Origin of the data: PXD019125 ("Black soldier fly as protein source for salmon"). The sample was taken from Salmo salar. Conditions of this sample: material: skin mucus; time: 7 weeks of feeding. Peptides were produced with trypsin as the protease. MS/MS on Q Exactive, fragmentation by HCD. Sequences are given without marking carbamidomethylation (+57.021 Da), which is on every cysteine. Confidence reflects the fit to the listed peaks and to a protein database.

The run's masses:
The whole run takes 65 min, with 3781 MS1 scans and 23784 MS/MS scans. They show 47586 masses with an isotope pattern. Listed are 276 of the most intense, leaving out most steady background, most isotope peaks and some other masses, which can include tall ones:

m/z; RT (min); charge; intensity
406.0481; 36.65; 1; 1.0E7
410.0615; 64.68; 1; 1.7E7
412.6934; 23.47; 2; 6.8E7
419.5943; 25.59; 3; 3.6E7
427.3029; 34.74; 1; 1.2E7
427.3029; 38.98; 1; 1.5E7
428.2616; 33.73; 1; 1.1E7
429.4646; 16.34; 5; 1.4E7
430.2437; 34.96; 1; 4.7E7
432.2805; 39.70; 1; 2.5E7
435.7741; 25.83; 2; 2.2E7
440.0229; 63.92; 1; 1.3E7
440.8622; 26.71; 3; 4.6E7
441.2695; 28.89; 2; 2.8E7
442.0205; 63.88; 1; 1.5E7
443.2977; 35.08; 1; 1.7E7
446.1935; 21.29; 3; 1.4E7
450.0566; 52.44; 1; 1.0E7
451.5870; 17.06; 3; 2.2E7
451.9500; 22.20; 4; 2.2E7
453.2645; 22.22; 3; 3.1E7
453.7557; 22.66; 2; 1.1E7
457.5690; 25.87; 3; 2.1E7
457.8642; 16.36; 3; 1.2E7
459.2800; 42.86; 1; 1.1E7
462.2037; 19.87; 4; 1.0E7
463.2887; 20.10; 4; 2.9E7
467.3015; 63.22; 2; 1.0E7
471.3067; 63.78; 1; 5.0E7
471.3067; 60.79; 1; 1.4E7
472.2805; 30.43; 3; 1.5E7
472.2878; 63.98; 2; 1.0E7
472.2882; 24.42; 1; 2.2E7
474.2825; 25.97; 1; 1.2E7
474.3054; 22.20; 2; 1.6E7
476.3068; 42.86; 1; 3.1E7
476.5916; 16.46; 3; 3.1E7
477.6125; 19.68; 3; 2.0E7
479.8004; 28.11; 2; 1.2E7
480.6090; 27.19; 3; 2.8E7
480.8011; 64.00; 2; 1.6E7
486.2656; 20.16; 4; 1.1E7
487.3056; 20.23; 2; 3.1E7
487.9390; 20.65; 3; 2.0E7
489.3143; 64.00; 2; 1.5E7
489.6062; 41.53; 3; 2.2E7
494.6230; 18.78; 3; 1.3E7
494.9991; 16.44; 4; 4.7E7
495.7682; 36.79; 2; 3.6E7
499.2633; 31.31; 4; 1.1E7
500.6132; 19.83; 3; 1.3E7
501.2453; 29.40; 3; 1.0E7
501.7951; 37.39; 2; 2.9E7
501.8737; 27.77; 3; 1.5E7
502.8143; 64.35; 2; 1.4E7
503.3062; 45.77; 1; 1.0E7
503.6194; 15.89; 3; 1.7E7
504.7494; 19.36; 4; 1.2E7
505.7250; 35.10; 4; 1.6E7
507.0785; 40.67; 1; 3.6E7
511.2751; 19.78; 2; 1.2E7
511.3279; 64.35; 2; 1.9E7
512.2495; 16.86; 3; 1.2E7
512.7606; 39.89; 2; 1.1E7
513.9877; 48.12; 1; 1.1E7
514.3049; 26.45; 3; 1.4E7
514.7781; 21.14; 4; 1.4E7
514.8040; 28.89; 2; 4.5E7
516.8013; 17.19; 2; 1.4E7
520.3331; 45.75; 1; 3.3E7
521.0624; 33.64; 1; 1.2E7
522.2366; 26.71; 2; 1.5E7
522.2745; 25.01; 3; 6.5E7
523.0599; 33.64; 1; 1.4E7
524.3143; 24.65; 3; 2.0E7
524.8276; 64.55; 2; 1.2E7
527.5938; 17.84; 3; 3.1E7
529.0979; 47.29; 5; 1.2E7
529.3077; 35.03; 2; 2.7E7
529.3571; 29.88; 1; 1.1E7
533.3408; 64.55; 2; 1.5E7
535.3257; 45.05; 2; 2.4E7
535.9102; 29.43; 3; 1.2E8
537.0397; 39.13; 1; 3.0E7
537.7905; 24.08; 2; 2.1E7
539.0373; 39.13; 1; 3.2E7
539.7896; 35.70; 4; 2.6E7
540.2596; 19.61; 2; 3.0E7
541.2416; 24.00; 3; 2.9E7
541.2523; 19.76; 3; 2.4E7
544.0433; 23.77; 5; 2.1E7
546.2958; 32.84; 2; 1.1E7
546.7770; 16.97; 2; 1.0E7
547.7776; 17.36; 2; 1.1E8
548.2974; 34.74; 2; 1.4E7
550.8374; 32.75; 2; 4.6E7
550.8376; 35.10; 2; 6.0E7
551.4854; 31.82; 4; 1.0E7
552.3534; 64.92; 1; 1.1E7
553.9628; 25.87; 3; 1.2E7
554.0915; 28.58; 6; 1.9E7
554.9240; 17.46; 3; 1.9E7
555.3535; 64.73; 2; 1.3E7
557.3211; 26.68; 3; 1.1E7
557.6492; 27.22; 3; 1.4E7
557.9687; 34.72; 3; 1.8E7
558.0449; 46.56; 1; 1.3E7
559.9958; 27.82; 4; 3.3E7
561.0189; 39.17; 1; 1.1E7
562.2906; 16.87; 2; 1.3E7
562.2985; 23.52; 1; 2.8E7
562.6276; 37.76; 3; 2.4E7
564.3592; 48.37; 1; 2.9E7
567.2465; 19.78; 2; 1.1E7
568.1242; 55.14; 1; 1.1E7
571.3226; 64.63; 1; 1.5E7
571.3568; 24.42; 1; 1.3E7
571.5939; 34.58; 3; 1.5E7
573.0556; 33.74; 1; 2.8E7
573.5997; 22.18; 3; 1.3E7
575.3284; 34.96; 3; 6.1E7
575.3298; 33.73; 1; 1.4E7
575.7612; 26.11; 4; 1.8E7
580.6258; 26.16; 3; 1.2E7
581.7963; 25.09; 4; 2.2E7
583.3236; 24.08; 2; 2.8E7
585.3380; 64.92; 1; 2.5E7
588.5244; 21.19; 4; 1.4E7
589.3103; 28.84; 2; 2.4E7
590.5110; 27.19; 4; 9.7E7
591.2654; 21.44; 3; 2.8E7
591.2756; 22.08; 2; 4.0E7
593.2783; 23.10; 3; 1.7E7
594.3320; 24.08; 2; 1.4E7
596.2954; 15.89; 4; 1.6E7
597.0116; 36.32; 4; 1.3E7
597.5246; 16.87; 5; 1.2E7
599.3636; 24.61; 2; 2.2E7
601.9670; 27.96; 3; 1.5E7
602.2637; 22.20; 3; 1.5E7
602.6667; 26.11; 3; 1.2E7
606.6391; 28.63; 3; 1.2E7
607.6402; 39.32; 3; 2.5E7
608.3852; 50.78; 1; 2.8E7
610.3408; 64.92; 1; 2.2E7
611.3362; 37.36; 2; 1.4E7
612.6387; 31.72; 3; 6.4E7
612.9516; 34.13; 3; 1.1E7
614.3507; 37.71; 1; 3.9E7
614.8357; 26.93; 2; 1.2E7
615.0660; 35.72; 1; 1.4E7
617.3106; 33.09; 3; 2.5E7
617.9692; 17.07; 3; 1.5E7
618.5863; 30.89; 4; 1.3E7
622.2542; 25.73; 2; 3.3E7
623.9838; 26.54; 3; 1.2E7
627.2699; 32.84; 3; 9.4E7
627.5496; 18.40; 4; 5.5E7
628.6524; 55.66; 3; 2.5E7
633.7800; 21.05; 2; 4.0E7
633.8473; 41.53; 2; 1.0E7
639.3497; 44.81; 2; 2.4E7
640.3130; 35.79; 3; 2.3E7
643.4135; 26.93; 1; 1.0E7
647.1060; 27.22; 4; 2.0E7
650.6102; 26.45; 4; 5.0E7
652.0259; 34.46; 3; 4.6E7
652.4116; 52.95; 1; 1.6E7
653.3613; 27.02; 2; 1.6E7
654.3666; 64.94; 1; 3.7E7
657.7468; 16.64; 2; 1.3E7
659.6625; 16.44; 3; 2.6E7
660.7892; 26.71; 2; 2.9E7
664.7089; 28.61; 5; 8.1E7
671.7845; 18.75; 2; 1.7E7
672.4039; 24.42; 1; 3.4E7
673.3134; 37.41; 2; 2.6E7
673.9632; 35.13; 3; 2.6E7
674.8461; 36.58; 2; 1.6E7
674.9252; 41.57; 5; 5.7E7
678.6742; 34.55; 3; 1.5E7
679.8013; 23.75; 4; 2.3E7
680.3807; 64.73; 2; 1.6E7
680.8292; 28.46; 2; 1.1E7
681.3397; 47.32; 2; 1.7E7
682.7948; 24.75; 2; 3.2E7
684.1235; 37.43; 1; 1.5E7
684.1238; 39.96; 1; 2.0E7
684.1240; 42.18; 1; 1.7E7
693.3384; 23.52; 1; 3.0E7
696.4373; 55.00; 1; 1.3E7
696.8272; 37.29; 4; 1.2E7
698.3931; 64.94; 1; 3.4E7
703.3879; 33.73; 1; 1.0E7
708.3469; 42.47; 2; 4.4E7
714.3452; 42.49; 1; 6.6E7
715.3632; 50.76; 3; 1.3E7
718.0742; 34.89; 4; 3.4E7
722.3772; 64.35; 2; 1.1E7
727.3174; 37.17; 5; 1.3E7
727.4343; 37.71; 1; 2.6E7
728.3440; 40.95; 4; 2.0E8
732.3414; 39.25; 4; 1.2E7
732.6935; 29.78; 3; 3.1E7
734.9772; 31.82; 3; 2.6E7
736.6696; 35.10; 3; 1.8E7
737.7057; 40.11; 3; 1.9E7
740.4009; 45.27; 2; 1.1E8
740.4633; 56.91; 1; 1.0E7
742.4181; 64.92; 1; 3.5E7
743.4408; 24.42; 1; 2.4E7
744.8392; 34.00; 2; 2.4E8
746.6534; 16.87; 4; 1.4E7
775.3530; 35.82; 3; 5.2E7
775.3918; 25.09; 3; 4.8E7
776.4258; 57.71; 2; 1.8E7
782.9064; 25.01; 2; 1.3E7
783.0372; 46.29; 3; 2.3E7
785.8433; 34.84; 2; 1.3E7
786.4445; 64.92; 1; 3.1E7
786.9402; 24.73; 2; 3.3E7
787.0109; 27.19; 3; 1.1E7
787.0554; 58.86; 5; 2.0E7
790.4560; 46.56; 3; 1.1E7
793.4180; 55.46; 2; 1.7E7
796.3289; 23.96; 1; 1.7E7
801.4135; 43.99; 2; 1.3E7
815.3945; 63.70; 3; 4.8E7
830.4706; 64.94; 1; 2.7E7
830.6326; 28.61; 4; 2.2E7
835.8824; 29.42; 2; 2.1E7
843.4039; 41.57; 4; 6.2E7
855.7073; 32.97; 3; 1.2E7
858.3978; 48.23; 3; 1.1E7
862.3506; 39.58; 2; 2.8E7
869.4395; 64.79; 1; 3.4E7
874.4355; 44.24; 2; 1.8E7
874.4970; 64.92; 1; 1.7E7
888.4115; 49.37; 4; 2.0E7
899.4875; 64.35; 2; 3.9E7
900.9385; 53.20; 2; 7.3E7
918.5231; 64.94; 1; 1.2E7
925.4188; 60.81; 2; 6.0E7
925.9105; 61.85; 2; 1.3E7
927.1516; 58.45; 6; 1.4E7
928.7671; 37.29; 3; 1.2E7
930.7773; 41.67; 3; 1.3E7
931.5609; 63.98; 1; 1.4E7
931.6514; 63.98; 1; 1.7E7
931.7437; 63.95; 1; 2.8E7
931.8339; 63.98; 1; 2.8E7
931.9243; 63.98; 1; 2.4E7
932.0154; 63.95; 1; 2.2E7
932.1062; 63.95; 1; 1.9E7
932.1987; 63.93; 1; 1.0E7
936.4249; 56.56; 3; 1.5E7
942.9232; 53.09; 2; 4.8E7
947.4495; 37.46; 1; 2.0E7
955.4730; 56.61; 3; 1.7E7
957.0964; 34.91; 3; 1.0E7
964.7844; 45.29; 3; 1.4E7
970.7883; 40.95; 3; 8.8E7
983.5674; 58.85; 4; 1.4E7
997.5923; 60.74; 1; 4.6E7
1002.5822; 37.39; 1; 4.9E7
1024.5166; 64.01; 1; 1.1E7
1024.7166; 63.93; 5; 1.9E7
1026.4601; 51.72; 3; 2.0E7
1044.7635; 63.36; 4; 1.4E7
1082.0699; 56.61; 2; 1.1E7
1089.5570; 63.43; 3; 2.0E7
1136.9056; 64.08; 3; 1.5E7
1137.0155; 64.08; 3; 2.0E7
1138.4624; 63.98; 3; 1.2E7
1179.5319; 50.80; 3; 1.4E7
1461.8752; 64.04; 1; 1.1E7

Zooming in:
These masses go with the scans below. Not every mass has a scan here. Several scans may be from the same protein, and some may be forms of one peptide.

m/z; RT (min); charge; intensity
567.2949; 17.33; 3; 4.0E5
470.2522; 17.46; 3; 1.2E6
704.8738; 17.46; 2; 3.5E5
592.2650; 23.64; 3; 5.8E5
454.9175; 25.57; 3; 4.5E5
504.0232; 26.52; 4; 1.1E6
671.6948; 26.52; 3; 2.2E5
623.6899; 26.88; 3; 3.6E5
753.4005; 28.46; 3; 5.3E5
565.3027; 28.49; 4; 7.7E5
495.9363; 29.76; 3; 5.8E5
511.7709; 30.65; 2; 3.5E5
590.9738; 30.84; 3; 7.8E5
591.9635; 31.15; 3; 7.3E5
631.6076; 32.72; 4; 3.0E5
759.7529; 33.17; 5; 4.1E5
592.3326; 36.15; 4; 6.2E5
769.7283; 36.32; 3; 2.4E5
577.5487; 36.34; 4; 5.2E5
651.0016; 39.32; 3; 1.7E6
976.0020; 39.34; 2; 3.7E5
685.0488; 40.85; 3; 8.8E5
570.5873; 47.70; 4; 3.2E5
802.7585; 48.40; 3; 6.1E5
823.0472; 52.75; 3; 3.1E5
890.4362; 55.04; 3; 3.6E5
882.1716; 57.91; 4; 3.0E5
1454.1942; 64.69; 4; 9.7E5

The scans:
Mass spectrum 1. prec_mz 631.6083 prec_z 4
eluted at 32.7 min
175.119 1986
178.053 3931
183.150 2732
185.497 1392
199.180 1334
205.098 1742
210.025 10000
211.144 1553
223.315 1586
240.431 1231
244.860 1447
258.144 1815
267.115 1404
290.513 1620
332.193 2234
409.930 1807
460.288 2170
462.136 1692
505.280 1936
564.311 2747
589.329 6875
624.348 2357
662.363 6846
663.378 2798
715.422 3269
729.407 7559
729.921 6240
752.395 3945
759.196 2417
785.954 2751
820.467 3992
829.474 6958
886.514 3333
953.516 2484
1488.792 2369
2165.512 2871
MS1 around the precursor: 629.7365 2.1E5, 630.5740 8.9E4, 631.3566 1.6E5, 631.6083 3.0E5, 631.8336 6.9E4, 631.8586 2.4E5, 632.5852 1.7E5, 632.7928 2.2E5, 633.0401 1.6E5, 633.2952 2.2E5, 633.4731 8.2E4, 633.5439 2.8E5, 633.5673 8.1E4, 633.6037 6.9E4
Candidate sequences:
#1 RIQTYLQSTRPIISLYEKQGK via the M+1 peak (0.90)
From: UMP-CMP kinase (cmpk, A0A1S3LWA8)
Ions assigned: 332.193 is y3 | 460.288 is y4 | 589.329 is y5 | 752.395 is y6 | 662.363 is b5 | 624.348 is b10++ | 785.954 is b13++ | 829.474 is b14++ | 820.467 is b14-H2O++ | 183.150 is int(PI-CO) | 211.144 is int(PI) | 258.144 is int(EK)

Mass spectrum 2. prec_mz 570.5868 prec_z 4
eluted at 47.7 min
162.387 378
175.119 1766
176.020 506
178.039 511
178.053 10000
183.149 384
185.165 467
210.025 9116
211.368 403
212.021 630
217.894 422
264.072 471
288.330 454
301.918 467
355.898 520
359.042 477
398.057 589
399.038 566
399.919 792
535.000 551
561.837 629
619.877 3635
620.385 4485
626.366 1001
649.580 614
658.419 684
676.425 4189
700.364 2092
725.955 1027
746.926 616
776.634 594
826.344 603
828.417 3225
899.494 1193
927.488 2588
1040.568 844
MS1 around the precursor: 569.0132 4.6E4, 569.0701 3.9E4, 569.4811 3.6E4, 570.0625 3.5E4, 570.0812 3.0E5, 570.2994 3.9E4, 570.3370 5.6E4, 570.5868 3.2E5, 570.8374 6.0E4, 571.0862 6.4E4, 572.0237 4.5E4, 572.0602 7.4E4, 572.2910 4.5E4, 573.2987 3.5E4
Candidate sequences:
#1 SDLRVEQVIVPLRDGISIIR via the M+1 peak (0.90)
From: D-arabinitol 2-dehydrogenase [ribulose-forming] (zgc:113054, A0A1S3LCU9)
Ions assigned: 175.119 is y1 | 658.419 is y6 | 619.877 is y11++ | 676.425 is y12++ | 725.955 is y13++ | 700.364 is b6 | 828.417 is b7 | 927.488 is b8 | 1040.568 is b9 | 561.837 is y10-NH3++ | 899.494 is a8

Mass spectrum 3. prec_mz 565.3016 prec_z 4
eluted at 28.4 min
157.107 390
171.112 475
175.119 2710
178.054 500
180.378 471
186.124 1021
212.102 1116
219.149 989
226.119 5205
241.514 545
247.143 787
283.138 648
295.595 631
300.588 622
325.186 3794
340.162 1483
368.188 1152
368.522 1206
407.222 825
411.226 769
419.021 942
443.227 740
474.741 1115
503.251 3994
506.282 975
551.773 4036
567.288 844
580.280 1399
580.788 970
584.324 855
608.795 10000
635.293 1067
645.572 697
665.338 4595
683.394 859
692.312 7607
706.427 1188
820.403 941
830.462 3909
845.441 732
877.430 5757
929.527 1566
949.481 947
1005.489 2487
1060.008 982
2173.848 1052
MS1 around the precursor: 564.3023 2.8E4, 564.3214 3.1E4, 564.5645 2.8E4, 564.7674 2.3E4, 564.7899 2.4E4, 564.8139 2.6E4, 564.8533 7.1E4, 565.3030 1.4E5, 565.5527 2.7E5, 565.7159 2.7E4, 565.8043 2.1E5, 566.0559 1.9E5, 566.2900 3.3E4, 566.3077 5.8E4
Candidate sequences:
#1 MKPQVVFVLGGPGAGKGTQCAR (0.99)
From: UMP-CMP kinase (cmpk, A0A1S3LWA8)
Ions assigned: 175.119 is y1 | 635.293 is y5 | 692.312 is y6 | 820.403 is y7 | 877.430 is y8 | 474.741 is y9++ | 1005.489 is y10 | 503.251 is y10++ | 551.773 is y11++ | 368.188 is y11+++ | 580.280 is y12++ | 608.795 is y13++ | 665.338 is y14++ | 584.324 is b5 | 683.394 is b6 | 830.462 is b7 | 929.527 is b8 | 157.107 is y1-H2O | 567.288 is b5-NH3 | 407.222 is b7-NH3++ | 171.112 is int(LG) | 186.124 is int(GK) | 212.102 is int(GGP) | 219.149 is int(VF-CO) | 226.119 is int(PQ) | 247.143 is int(VF) | 283.138 is int(GPGA) | 325.186 is int(PQV) | 368.522 is y11+++ isotope

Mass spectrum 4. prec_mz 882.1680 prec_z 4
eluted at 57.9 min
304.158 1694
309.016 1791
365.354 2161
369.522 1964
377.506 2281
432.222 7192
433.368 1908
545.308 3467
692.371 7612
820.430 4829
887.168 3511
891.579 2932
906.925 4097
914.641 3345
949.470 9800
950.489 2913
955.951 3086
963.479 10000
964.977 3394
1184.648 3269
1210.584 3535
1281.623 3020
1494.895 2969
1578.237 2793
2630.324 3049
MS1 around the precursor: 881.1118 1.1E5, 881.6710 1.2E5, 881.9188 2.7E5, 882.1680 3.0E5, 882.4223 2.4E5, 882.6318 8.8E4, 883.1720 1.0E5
Candidate sequences:
#1 QALKFTLDCTHPVEDGIMDAANFEQFLQER via the M+2 peak (0.85)
From: Large ribosomal subunit protein eL22 (LOC106582975, A0A1S3P3H3)
Ions assigned: 304.158 is y2 | 432.222 is y3 | 545.308 is y4 | 692.371 is y5 | 820.430 is y6 | 949.470 is y7 | 1210.584 is y9 | 1281.623 is y10 | 906.925 is b16++ | 963.479 is b17++

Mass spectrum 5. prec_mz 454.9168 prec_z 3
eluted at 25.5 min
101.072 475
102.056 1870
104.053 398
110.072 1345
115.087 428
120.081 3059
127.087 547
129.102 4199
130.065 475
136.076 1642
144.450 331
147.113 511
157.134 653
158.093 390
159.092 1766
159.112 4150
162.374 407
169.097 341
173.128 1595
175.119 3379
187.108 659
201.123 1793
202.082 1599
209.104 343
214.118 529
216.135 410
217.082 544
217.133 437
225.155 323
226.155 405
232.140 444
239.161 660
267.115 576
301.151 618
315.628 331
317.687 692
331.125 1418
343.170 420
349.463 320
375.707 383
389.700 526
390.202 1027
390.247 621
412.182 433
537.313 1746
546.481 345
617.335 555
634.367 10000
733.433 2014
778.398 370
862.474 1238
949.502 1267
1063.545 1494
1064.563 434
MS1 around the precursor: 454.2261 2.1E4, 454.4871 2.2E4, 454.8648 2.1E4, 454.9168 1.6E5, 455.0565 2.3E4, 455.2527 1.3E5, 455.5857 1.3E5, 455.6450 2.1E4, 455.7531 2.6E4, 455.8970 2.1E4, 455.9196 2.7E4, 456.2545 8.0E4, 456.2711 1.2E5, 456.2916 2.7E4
Candidate sequences:
#1 ISVNSEVPFSKR (0.99)
From: Large ribosomal subunit protein eL22 (LOC106582975, A0A1S3P3H3)
Ions assigned: 175.119 is y1 | 390.247 is y3 | 537.313 is y4 | 634.367 is y5 | 317.687 is y5++ | 733.433 is y6 | 862.474 is y7 | 949.502 is y8 | 1063.545 is y9 | 201.123 is b2 | 158.093 is y1-NH3 | 617.335 is y5-NH3 | 173.128 is a2 | 159.112 is int(SV-CO) | 169.097 is int(SV-H2O) | 187.108 is int(SV) | 202.082 is int(NS) | 214.118 is int(VN) | 216.135 is int(SK) | 217.082 is int(SE) | 301.151 is int(SVN) | 331.125 is int(NSE) | 102.056 is imm. E | 120.081 is imm. F

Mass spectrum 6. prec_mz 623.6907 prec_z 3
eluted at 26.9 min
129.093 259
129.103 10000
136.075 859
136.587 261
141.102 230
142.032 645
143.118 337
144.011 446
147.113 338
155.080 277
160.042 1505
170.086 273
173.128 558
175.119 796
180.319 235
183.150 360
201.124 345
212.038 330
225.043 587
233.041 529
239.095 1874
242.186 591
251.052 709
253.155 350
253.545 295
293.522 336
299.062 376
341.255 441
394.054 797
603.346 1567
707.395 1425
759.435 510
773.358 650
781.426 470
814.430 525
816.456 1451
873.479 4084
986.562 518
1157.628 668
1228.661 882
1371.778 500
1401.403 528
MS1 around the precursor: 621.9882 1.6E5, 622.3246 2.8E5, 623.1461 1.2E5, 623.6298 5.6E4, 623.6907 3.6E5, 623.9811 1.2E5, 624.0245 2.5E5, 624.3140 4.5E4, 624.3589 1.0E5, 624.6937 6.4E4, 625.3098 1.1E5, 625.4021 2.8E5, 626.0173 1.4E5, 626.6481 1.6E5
Candidate sequences:
#1 IKVN[+0.9840]GKAGNLGGGVVSIER (0.90)
From: Large ribosomal subunit protein eL22 (LOC106582975, A0A1S3P3H3)
Ions assigned: 175.119 is y1 | 603.346 is y5 | 759.435 is y7 | 816.456 is y8 | 873.479 is y9 | 986.562 is y10 | 1157.628 is y12 | 1228.661 is y13 | 707.395 is y15++ | 242.186 is b2 | 341.255 is b3

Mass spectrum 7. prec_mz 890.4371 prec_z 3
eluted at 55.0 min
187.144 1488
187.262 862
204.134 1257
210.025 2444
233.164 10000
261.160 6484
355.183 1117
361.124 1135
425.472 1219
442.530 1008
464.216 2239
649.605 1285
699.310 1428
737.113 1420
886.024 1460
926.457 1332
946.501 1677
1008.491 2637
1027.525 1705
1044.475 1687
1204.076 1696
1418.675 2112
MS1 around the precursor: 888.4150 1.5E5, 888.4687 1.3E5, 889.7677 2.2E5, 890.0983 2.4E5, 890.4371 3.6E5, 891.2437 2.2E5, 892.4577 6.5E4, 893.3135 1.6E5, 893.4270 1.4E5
Candidate sequences:
#1 FLIDGFPRNEDNLQGWTTVMEGK via the M+2 peak (0.90)
From: UMP-CMP kinase (cmpk, A0A1S3LWA8)
Ions assigned: 204.134 is y2 | 464.216 is y4 | 1008.491 is y9 | 1204.076 is y21++ | 261.160 is b2 | 946.501 is b8 | 1418.675 is b12 | 1044.475 is b18-NH3++ | 233.164 is a2

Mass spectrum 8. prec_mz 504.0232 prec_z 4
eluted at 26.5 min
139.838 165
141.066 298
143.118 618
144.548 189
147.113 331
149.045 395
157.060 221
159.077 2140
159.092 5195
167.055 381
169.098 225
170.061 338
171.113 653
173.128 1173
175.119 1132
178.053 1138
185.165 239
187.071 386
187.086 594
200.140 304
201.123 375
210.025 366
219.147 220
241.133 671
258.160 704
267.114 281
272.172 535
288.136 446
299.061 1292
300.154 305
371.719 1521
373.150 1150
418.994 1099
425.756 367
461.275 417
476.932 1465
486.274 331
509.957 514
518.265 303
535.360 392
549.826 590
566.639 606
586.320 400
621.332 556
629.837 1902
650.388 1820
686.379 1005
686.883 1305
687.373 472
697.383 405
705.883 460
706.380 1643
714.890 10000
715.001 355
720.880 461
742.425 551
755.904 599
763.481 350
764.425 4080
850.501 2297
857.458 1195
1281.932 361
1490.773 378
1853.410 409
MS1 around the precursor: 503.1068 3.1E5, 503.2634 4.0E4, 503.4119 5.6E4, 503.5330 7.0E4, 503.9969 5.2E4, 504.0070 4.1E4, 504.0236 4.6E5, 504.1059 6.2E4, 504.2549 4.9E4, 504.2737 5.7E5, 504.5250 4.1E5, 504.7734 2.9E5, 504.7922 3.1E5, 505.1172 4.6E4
Candidate sequences:
#1 LGEWVGLCKIDREGKPR (0.99)
From: 40S ribosomal protein S12 (rps12, B5DGG8)
Ions assigned: 175.119 is y1 | 272.172 is y2 | 742.425 is y6 | 371.719 is y6++ | 857.458 is y7 | 549.826 is y9++ | 629.837 is y10++ | 686.379 is y11++ | 714.890 is y12++ | 476.932 is y12+++ | 764.425 is y13++ | 509.957 is y13+++ | 171.113 is b2 | 300.154 is b3 | 705.883 is y12-H2O++ | 706.380 is y12-NH3++ | 755.904 is y13-NH3++ | 143.118 is a2 | 159.077 is int(GE-CO) | 187.071 is int(GE) | 373.150 is int(GEW) | 159.092 is imm. W | 686.883 is y11++ isotope

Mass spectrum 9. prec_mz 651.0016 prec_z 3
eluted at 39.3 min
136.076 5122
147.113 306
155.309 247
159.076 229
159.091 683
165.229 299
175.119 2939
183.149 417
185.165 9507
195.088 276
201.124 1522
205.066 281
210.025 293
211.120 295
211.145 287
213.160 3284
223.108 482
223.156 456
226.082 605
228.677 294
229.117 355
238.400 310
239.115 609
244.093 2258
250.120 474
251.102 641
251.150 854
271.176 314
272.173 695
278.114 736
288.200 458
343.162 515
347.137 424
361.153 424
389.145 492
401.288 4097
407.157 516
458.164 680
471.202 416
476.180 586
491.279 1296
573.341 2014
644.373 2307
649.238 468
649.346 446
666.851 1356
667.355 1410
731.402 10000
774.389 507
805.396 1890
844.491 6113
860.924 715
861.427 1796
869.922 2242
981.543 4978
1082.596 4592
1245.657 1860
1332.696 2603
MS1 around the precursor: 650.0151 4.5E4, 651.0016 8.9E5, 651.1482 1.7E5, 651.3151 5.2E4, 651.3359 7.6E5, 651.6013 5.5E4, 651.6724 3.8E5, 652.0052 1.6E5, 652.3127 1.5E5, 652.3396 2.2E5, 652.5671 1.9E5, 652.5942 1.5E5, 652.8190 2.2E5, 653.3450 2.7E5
Candidate sequences:
#1 IVENYSYTHLSAGDLLR (0.99)
From: UMP-CMP kinase (cmpk, A0A1S3LWA8)
Ions assigned: 175.119 is y1 | 288.200 is y2 | 401.288 is y3 | 573.341 is y5 | 644.373 is y6 | 731.402 is y7 | 844.491 is y8 | 981.543 is y9 | 491.279 is y9++ | 1082.596 is y10 | 1245.657 is y11 | 1332.696 is y12 | 666.851 is y12++ | 805.396 is y14++ | 869.922 is y15++ | 213.160 is b2 | 271.176 is y2-NH3 | 860.924 is y15-H2O++ | 185.165 is a2 | 159.076 is int(SA) | 201.124 is int(LS) | 211.120 is int(TH-CO) | 223.108 is int(YS-CO) | 223.156 is int(HL-CO) | 226.082 is int(EN-H2O) | 229.117 is int(VE) | 239.115 is int(TH) | 244.093 is int(EN) | 250.120 is int(NY-CO) | 251.102 is int(YS) | 251.150 is int(HL) | 278.114 is int(NY) | 343.162 is int(VEN) | 389.145 is int(ENY-H2O) | 407.157 is int(ENY) | 136.076 is imm. Y | 667.355 is y12++ isotope

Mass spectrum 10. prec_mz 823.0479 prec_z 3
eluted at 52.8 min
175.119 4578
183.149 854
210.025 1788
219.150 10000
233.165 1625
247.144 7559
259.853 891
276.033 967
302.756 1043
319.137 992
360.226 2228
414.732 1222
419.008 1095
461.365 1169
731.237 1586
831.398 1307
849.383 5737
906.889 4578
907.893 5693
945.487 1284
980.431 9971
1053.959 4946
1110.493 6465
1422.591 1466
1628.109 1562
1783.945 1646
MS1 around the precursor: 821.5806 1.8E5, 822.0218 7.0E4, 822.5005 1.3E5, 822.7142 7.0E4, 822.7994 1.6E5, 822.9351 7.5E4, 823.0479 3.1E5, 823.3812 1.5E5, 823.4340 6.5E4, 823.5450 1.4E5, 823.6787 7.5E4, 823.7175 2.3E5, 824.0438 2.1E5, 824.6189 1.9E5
Candidate sequences:
#1 FVLFFDCTSEVCIDRCLER via the M+1 peak (0.90)
From: UMP-CMP kinase (cmpk, A0A1S3LWA8)
Ions assigned: 175.119 is y1 | 849.383 is y13++ | 906.889 is y14++ | 980.431 is y15++ | 1053.959 is y16++ | 1110.493 is y17++ | 247.144 is b2 | 360.226 is b3 | 219.150 is a2

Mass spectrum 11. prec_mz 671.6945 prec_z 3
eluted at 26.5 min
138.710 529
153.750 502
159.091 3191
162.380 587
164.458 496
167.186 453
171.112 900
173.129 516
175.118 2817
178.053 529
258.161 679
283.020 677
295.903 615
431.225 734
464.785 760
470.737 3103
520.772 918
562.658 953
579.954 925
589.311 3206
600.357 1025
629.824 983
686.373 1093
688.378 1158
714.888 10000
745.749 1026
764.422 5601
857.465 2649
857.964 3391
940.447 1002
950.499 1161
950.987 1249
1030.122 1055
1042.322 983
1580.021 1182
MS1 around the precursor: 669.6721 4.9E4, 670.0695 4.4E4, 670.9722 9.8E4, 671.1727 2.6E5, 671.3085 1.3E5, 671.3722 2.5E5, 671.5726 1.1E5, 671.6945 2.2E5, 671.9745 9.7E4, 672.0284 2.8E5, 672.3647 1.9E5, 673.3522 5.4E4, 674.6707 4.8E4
Same neutral mass as scan 8, at another charge and at about the same time. The peaks in common include that scan's b2, y1, y11++, y12++ and y13++.
Candidate sequences:
#1 LGEWVGLCKIDREGKPR (0.90)
From: 40S ribosomal protein S12 (rps12, B5DGG8)
Ions assigned: 175.118 is y1 | 686.373 is y11++ | 714.888 is y12++ | 764.422 is y13++ | 950.499 is y16++ | 171.112 is b2 | 159.091 is imm. W

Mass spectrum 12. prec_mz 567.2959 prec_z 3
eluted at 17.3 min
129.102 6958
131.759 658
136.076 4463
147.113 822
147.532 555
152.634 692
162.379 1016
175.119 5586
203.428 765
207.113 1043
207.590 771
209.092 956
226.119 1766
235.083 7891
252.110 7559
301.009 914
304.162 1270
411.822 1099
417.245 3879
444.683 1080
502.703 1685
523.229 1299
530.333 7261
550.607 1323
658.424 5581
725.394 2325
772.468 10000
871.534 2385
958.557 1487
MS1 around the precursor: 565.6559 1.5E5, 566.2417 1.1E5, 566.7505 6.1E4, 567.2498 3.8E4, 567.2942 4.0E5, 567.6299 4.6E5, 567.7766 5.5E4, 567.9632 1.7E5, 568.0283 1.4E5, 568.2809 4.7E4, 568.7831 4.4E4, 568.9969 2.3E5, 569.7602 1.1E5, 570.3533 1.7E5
Candidate sequences:
#1 NHTSTSNSVNKLLER (0.99)
From: Caveolae-associated protein 2 (cavin2, A0A1S3PL20)
Ions assigned: 175.119 is y1 | 304.162 is y2 | 417.245 is y3 | 530.333 is y4 | 658.424 is y5 | 772.468 is y6 | 871.534 is y7 | 958.557 is y8 | 252.110 is b2 | 235.083 is b2-NH3 | 523.229 is b5-H2O

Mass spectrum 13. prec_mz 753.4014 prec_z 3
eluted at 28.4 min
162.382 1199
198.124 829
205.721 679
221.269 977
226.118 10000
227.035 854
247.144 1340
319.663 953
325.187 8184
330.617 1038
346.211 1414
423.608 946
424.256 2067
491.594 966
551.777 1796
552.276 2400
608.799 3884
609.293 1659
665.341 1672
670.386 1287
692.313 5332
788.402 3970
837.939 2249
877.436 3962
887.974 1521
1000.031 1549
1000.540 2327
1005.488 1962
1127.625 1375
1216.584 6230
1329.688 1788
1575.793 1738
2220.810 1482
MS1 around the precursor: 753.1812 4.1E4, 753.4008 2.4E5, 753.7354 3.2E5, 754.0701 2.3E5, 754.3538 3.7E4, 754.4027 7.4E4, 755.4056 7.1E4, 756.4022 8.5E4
Same neutral mass as scan 3, in a different charge state and at about the same time. The peaks in common include that scan's y6, y8, y10, y11++, y13++ and y14++.
Candidate sequences:
#1 MKPQVVFVLGGPGAGKGTQCAR (0.90)
From: UMP-CMP kinase (cmpk, A0A1S3LWA8)
Ions assigned: 692.313 is y6 | 877.436 is y8 | 1005.488 is y10 | 551.777 is y11++ | 1216.584 is y13 | 608.799 is y13++ | 1329.688 is y14 | 665.341 is y14++ | 1575.793 is y16 | 788.402 is y16++ | 837.939 is y17++ | 1000.031 is y20++ | 198.124 is int(PQ-CO) | 226.118 is int(PQ) | 247.144 is int(VF) | 325.187 is int(PQV) | 346.211 is int(VVF) | 424.256 is int(PQVV) | 552.276 is y11++ isotope | 1000.540 is y20++ isotope

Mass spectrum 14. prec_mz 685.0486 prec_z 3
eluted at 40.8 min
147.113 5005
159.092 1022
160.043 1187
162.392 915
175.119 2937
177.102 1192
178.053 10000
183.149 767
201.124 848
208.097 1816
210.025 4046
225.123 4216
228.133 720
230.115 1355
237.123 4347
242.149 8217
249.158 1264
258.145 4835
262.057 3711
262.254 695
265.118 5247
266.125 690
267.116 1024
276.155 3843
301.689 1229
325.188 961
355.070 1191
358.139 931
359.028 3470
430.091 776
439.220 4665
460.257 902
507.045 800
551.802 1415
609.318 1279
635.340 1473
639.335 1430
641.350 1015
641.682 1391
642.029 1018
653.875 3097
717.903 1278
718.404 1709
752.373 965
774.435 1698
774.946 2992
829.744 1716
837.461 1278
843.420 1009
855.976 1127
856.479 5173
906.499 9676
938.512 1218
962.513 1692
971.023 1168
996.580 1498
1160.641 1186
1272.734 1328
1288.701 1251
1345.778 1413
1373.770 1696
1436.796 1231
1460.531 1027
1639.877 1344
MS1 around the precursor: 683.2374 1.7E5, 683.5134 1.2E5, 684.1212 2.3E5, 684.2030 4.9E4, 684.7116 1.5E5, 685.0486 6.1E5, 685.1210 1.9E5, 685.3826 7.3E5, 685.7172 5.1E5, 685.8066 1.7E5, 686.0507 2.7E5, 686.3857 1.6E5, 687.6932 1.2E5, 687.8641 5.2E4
Candidate sequences:
#1 IQTYLQSTRPIISLYEK (0.99)
From: UMP-CMP kinase (cmpk, A0A1S3LWA8)
Ions assigned: 147.113 is y1 | 276.155 is y2 | 439.220 is y3 | 639.335 is y5 | 653.875 is y11++ | 717.903 is y12++ | 774.435 is y13++ | 855.976 is y14++ | 906.499 is y15++ | 242.149 is b2 | 258.145 is y2-H2O | 225.123 is b2-NH3 | 325.188 is b3-H2O | 718.404 is y12++ isotope

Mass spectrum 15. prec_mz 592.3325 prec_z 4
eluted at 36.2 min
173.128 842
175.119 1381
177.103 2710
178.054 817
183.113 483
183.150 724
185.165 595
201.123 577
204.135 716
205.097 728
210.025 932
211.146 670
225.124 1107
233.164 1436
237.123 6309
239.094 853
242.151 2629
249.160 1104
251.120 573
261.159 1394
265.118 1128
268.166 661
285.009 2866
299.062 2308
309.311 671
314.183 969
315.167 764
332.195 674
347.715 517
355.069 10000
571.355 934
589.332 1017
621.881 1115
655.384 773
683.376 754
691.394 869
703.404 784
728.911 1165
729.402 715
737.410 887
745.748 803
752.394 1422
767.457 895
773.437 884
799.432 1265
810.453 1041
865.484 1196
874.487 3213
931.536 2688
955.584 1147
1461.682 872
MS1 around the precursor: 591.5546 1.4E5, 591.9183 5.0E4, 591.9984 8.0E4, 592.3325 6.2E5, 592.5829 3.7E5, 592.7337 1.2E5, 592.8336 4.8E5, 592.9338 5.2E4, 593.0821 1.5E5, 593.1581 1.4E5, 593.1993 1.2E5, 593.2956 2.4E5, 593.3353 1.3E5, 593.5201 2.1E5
Relative to scan 14, the neutral mass is about 313.18 Da heavier. Shared peaks include scan 14's b2. Shifted by that mass, divided by the ion's charge: scan 14's y2 to 589.332 (y5 here), y3 to 752.394 (y6 here), y11++ to 810.453 (y14++ here), y12++ to 874.487 (y15++ here).
Candidate sequences:
#1 IQTYLQSTRPIISLYEKQGK (0.90)
From: UMP-CMP kinase (cmpk, A0A1S3LWA8)
Ions assigned: 204.135 is y2 | 332.195 is y3 | 589.332 is y5 | 752.394 is y6 | 865.484 is y7 | 810.453 is y14++ | 874.487 is y15++ | 242.151 is b2 | 314.183 is y3-H2O | 315.167 is y3-NH3 | 225.124 is b2-NH3 | 729.402 is b6-H2O

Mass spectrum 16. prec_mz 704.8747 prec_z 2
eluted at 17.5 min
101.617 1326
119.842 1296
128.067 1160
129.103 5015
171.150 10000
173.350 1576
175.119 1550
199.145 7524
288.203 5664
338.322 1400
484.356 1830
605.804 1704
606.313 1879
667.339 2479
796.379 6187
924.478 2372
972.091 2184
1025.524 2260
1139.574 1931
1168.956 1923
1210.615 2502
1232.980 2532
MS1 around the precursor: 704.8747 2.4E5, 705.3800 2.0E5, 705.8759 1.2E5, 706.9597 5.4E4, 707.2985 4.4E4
Candidate sequences:
#1 VVANTKESYELR (0.99)
From: Large ribosomal subunit protein eL22 (LOC106582975, A0A1S3P3H3)
Ions assigned: 175.119 is y1 | 288.203 is y2 | 667.339 is y5 | 796.379 is y6 | 924.478 is y7 | 1025.524 is y8 | 1139.574 is y9 | 1210.615 is y10 | 605.804 is y10++ | 199.145 is b2 | 171.150 is a2

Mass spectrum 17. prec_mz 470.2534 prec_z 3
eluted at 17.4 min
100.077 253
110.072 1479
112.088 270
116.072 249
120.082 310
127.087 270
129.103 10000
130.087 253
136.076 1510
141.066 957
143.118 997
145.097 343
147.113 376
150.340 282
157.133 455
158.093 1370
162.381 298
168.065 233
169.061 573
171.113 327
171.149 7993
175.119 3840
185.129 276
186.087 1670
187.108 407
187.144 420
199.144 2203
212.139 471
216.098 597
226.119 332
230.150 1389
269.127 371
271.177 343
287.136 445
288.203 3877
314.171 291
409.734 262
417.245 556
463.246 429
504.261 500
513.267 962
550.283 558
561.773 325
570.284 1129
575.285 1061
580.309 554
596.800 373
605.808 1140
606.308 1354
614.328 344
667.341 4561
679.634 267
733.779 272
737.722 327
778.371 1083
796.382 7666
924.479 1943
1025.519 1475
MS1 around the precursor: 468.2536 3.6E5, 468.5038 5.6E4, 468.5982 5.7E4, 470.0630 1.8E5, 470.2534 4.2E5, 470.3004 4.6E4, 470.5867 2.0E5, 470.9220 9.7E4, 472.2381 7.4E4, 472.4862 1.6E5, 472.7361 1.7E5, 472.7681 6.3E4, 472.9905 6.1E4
The same neutral mass as scan 16, in a different charge state and at about the same time. Recurring here: scan 16's b2, y1, y2, y5, y6, y7, y8 and y10++.
Candidate sequences:
#1 VVANTKESYELR (0.99)
From: Large ribosomal subunit protein eL22 (LOC106582975, A0A1S3P3H3)
Ions assigned: 175.119 is y1 | 288.203 is y2 | 417.245 is y3 | 580.309 is y4 | 667.341 is y5 | 796.382 is y6 | 924.479 is y7 | 1025.519 is y8 | 513.267 is y8++ | 570.284 is y9++ | 605.808 is y10++ | 199.144 is b2 | 158.093 is y1-NH3 | 271.177 is y2-NH3 | 778.371 is y6-H2O | 504.261 is y8-H2O++ | 561.773 is y9-NH3++ | 596.800 is y10-H2O++ | 171.149 is a2 | 143.118 is int(VA-CO) | 171.113 is int(VA) | 186.087 is int(AN) | 212.139 is int(TK-H2O) | 216.098 is int(NT) | 230.150 is int(TK) | 269.127 is int(ANT-H2O) | 287.136 is int(ANT) | 112.088 is imm. R-NH3 | 136.076 is imm. Y | 606.308 is y10++ isotope

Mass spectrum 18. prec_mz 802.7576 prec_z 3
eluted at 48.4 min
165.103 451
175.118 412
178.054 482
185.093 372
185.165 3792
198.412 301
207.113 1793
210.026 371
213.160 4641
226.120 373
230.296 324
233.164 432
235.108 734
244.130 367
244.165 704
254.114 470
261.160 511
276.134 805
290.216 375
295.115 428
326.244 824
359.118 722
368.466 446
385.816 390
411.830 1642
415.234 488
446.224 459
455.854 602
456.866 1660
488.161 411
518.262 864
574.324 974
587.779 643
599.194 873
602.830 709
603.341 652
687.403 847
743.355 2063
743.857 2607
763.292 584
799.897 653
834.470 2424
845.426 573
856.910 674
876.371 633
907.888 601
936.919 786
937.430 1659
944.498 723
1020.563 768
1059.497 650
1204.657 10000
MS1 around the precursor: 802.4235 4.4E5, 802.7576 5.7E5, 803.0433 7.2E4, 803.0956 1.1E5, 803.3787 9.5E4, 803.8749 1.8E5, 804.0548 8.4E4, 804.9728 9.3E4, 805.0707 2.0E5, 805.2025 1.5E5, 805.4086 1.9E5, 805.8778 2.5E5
Candidate sequences:
#1 VLIFQEDNEIPSSVFIKDSPK via the M+1 peak (0.95)
From: Caveolae-associated protein 2 (cavin2, A0A1S3PL20)
Ions assigned: 244.165 is y2 | 446.224 is y4 | 574.324 is y5 | 687.403 is y6 | 834.470 is y7 | 1020.563 is y9 | 1204.657 is y11 | 602.830 is y11++ | 213.160 is b2 | 326.244 is b3 | 185.165 is a2 | 185.093 is int(PS) | 233.164 is int(IF-CO) | 244.130 is int(KD) | 261.160 is int(IF) | 276.134 is int(FQ) | 359.118 is int(EDN) | 488.161 is int(EDNE) | 518.262 is int(IFQE)

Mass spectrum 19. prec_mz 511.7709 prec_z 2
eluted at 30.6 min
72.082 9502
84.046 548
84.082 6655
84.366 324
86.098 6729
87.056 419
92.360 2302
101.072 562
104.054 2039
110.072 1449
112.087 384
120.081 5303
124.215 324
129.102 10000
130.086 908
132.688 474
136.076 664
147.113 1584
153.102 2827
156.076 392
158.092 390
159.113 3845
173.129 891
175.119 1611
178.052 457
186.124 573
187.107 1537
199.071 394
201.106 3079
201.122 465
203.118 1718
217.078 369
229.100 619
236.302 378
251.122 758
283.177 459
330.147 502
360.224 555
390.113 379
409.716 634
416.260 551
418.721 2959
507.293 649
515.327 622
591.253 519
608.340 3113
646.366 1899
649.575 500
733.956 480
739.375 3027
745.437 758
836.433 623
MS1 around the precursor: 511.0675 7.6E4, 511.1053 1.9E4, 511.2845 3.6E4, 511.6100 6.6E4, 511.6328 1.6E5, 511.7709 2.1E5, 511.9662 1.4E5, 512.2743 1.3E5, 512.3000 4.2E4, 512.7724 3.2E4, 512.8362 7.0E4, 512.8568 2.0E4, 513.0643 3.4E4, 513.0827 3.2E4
Candidate sequences:
#1 VSPMTFNVK (0.99)
From: Caveolae-associated protein 2 (cavin2, A0A1S3PL20)
Ions assigned: 147.113 is y1 | 360.224 is y3 | 507.293 is y4 | 608.340 is y5 | 739.375 is y6 | 836.433 is y7 | 418.721 is y7++ | 187.107 is b2 | 129.102 is y1-H2O | 130.086 is y1-NH3 | 409.716 is y7-H2O++ | 159.113 is a2 | 201.106 is int(PM-CO) | 229.100 is int(PM) | 330.147 is int(PMT) | 72.082 is imm. V | 84.082 is imm. K-NH3 | 87.056 is imm. N | 104.054 is imm. M | 120.081 is imm. F

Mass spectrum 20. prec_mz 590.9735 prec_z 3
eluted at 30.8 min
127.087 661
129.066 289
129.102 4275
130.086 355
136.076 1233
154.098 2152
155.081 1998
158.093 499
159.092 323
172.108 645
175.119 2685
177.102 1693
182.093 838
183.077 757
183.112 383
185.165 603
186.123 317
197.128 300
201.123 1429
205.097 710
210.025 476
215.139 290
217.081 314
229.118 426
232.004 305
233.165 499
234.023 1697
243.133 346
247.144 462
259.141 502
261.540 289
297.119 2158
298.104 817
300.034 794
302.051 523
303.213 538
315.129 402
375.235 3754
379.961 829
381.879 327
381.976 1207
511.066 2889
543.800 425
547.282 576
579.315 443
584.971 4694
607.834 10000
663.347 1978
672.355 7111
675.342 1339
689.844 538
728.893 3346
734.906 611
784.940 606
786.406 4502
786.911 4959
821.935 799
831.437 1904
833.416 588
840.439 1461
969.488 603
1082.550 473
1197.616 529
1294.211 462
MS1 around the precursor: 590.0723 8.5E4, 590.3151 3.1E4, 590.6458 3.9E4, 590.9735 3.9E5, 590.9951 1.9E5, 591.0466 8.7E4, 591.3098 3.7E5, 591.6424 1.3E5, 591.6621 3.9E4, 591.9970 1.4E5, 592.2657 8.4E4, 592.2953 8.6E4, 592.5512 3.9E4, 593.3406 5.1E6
Candidate sequences:
#1 QADLEGAVRGVQGDVTR (0.99)
From: Caveolae-associated protein 2 (cavin2, A0A1S3PL20)
Ions assigned: 175.119 is y1 | 375.235 is y3 | 547.282 is y5 | 675.342 is y6 | 831.437 is y8 | 543.800 is y10++ | 579.315 is y11++ | 607.834 is y12++ | 672.355 is y13++ | 728.893 is y14++ | 786.406 is y15++ | 821.935 is y16++ | 315.129 is b3 | 158.093 is y1-NH3 | 259.141 is y2-NH3 | 1197.616 is y12-NH3 | 663.347 is y13-H2O++ | 182.093 is b2-H2O | 183.077 is b2-NH3 | 297.119 is b3-H2O | 298.104 is b3-NH3 | 689.844 is b14-H2O++ | 172.108 is a2 | 584.971 is precursor-H2O+++ | 129.066 is int(GA) | 183.112 is int(VT-H2O) | 201.123 is int(VT) | 215.139 is int(LE-CO) | 229.118 is int(DL) | 243.133 is int(LE) | 786.911 is y15++ isotope

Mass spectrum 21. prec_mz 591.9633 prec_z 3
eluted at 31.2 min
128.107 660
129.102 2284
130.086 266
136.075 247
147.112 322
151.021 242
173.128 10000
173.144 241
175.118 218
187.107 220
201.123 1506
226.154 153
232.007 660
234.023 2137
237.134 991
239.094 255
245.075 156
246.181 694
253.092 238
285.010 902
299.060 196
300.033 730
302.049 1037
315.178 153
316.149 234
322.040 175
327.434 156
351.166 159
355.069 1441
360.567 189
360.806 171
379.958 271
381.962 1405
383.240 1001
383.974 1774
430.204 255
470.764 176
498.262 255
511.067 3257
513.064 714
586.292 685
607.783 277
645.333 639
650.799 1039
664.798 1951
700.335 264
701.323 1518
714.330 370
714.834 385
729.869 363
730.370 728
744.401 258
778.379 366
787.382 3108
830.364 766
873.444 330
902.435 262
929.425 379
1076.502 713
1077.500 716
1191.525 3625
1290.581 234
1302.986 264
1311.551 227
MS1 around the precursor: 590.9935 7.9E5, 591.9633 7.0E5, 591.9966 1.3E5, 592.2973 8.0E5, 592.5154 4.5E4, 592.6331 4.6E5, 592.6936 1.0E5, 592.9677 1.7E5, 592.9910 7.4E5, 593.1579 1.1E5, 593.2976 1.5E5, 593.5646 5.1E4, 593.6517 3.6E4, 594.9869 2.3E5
Candidate sequences:
#1 TVDASRGVDEVFDHVK (0.99)
From: UMP-CMP kinase (cmpk, A0A1S3LWA8)
Ions assigned: 147.112 is y1 | 246.181 is y2 | 383.240 is y3 | 498.262 is y4 | 645.333 is y5 | 744.401 is y6 | 873.444 is y7 | 729.869 is y13++ | 787.382 is y14++ | 201.123 is b2 | 316.149 is b3 | 129.102 is y1-H2O | 130.086 is y1-NH3 | 778.379 is y14-H2O++ | 173.128 is a2 | 586.292 is precursor-NH3+++ | 315.178 is int(ASR) | 430.204 is int(DASR)

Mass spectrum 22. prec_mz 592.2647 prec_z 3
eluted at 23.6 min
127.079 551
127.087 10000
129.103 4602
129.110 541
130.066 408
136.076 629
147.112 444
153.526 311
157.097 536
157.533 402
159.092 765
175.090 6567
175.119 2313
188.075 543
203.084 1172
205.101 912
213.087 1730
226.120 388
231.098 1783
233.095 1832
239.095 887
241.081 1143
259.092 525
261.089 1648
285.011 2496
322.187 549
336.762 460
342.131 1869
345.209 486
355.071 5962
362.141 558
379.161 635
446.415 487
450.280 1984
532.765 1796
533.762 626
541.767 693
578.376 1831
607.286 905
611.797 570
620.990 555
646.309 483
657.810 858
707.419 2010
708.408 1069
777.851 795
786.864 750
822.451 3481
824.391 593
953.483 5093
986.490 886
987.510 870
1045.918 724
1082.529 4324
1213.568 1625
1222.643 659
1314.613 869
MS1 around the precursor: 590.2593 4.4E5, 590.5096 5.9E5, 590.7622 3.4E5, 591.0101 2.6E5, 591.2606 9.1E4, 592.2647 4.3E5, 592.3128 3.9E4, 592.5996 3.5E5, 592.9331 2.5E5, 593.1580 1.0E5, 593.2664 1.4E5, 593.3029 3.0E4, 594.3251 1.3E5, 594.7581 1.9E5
Candidate sequences:
#1 AMEETMEMDEKKFR (0.99)
From: UMP-CMP kinase (cmpk, A0A1S3LWA8)
Ions assigned: 175.119 is y1 | 322.187 is y2 | 450.280 is y3 | 578.376 is y4 | 707.419 is y5 | 822.451 is y6 | 953.483 is y7 | 1082.529 is y8 | 541.767 is y8++ | 1213.568 is y9 | 607.286 is y9++ | 1314.613 is y10 | 657.810 is y10++ | 203.084 is b2 | 345.209 is y5-H2O++ | 532.765 is y8-H2O++ | 777.851 is y12-H2O++ | 175.090 is a2 | 205.101 is int(TM-CO) | 213.087 is int(ET-H2O) | 231.098 is int(ET) | 233.095 is int(TM) | 241.081 is int(EE-H2O) | 259.092 is int(EE) | 261.089 is int(ME)

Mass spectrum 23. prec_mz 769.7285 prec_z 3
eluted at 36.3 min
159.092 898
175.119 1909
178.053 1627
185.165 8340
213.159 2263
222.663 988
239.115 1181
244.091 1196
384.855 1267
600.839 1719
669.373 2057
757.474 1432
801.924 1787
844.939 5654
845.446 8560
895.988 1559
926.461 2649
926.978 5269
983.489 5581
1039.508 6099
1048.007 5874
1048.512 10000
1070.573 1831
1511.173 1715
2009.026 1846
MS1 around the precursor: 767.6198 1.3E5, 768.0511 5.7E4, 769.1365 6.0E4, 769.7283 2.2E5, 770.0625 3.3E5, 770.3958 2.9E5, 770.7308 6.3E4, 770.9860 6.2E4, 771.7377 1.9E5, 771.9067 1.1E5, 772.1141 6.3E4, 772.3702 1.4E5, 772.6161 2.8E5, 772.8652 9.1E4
Relative to scan 9, the neutral mass is about 356.18 Da heavier. The peaks in common include scan 9's b2 and y1. Moved by the same mass, divided by the ion's charge: scan 9's y3 to 757.474 (y6 here), y9++ to 669.373 (y12++ here), y12++ to 844.939 (y15++ here), y14++ to 983.489 (y17++ here), y15++ to 1048.007 (y18++ here).
Candidate sequences:
#1 IVENYSYTHLSAGDLLRAER (0.90)
From: UMP-CMP kinase (cmpk, A0A1S3LWA8)
Ions assigned: 175.119 is y1 | 757.474 is y6 | 600.839 is y11++ | 669.373 is y12++ | 844.939 is y15++ | 926.461 is y16++ | 983.489 is y17++ | 1048.007 is y18++ | 213.159 is b2 | 1070.573 is y10-NH3 | 1039.508 is y18-NH3++ | 185.165 is a2 | 239.115 is int(TH) | 244.091 is int(EN) | 845.446 is y15++ isotope | 1048.512 is y18++ isotope

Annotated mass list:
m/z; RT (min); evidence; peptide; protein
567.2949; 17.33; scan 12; NHTSTSNSVNKLLER; cavin2
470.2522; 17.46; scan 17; VVANTKESYELR; Large ribosomal subunit protein eL22 (A0A1S3P3H3)
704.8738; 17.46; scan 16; VVANTKESYELR; Large ribosomal subunit protein eL22 (A0A1S3P3H3)
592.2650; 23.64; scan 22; AMEETMEMDEKKFR; cmpk
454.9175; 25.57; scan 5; ISVNSEVPFSKR; Large ribosomal subunit protein eL22 (A0A1S3P3H3)
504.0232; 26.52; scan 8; LGEWVGLCKIDREGKPR; rps12
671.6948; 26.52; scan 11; LGEWVGLCKIDREGKPR; rps12
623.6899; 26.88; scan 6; IKVN[+0.9840]GKAGNLGGGVVSIER; Large ribosomal subunit protein eL22 (A0A1S3P3H3)
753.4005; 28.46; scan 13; MKPQVVFVLGGPGAGKGTQCAR; cmpk
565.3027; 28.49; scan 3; MKPQVVFVLGGPGAGKGTQCAR; cmpk
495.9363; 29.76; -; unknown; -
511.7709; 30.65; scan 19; VSPMTFNVK; cavin2
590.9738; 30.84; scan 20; QADLEGAVRGVQGDVTR; cavin2
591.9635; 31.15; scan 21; TVDASRGVDEVFDHVK; cmpk
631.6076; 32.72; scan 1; RIQTYLQSTRPIISLYEKQGK via the M+1 peak; cmpk
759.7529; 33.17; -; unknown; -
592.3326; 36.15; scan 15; IQTYLQSTRPIISLYEKQGK; cmpk
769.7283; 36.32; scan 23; IVENYSYTHLSAGDLLRAER; cmpk
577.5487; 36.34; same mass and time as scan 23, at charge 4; IVENYSYTHLSAGDLLRAER; cmpk
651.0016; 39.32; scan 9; IVENYSYTHLSAGDLLR; cmpk
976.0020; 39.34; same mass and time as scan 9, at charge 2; IVENYSYTHLSAGDLLR; cmpk
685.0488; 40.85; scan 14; IQTYLQSTRPIISLYEK; cmpk
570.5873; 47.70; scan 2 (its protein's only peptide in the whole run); SDLRVEQVIVPLRDGISIIR via the M+1 peak; D-arabinitol 2-dehydrogenase [ribulose-forming] (A0A1S3LCU9) (rests on one peptide)
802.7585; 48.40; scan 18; VLIFQEDNEIPSSVFIKDSPK via the M+1 peak; cavin2
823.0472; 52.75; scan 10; FVLFFDCTSEVCIDRCLER via the M+1 peak; cmpk
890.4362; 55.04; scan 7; FLIDGFPRNEDNLQGWTTVMEGK via the M+2 peak; cmpk
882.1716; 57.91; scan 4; QALKFTLDCTHPVEDGIMDAANFEQFLQER via the M+2 peak; Large ribosomal subunit protein eL22 (A0A1S3P3H3)
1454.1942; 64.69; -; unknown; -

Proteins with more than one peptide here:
- Scans 1, 3, 7, 9, 10, 13, 14, 15, 21, 22 and 23: 10 peptides of UMP-CMP kinase (cmpk, A0A1S3LWA8). These scans cover residues 24-65, 98-134, 139-157, 174-194 and 197-212 of its 219 residues.
- Scans 4, 5, 6, 16 and 17: 4 peptides of Large ribosomal subunit protein eL22 (LOC106582975, A0A1S3P3H3). These scans cover residues 49-97, 102-113 and 134-145 of its 160 residues.
- Scans 12, 18, 19 and 20: 4 peptides of Caveolae-associated protein 2 (cavin2, A0A1S3PL20). These scans cover residues 109-125, 129-143, 183-203 and 341-349 of its 480 residues.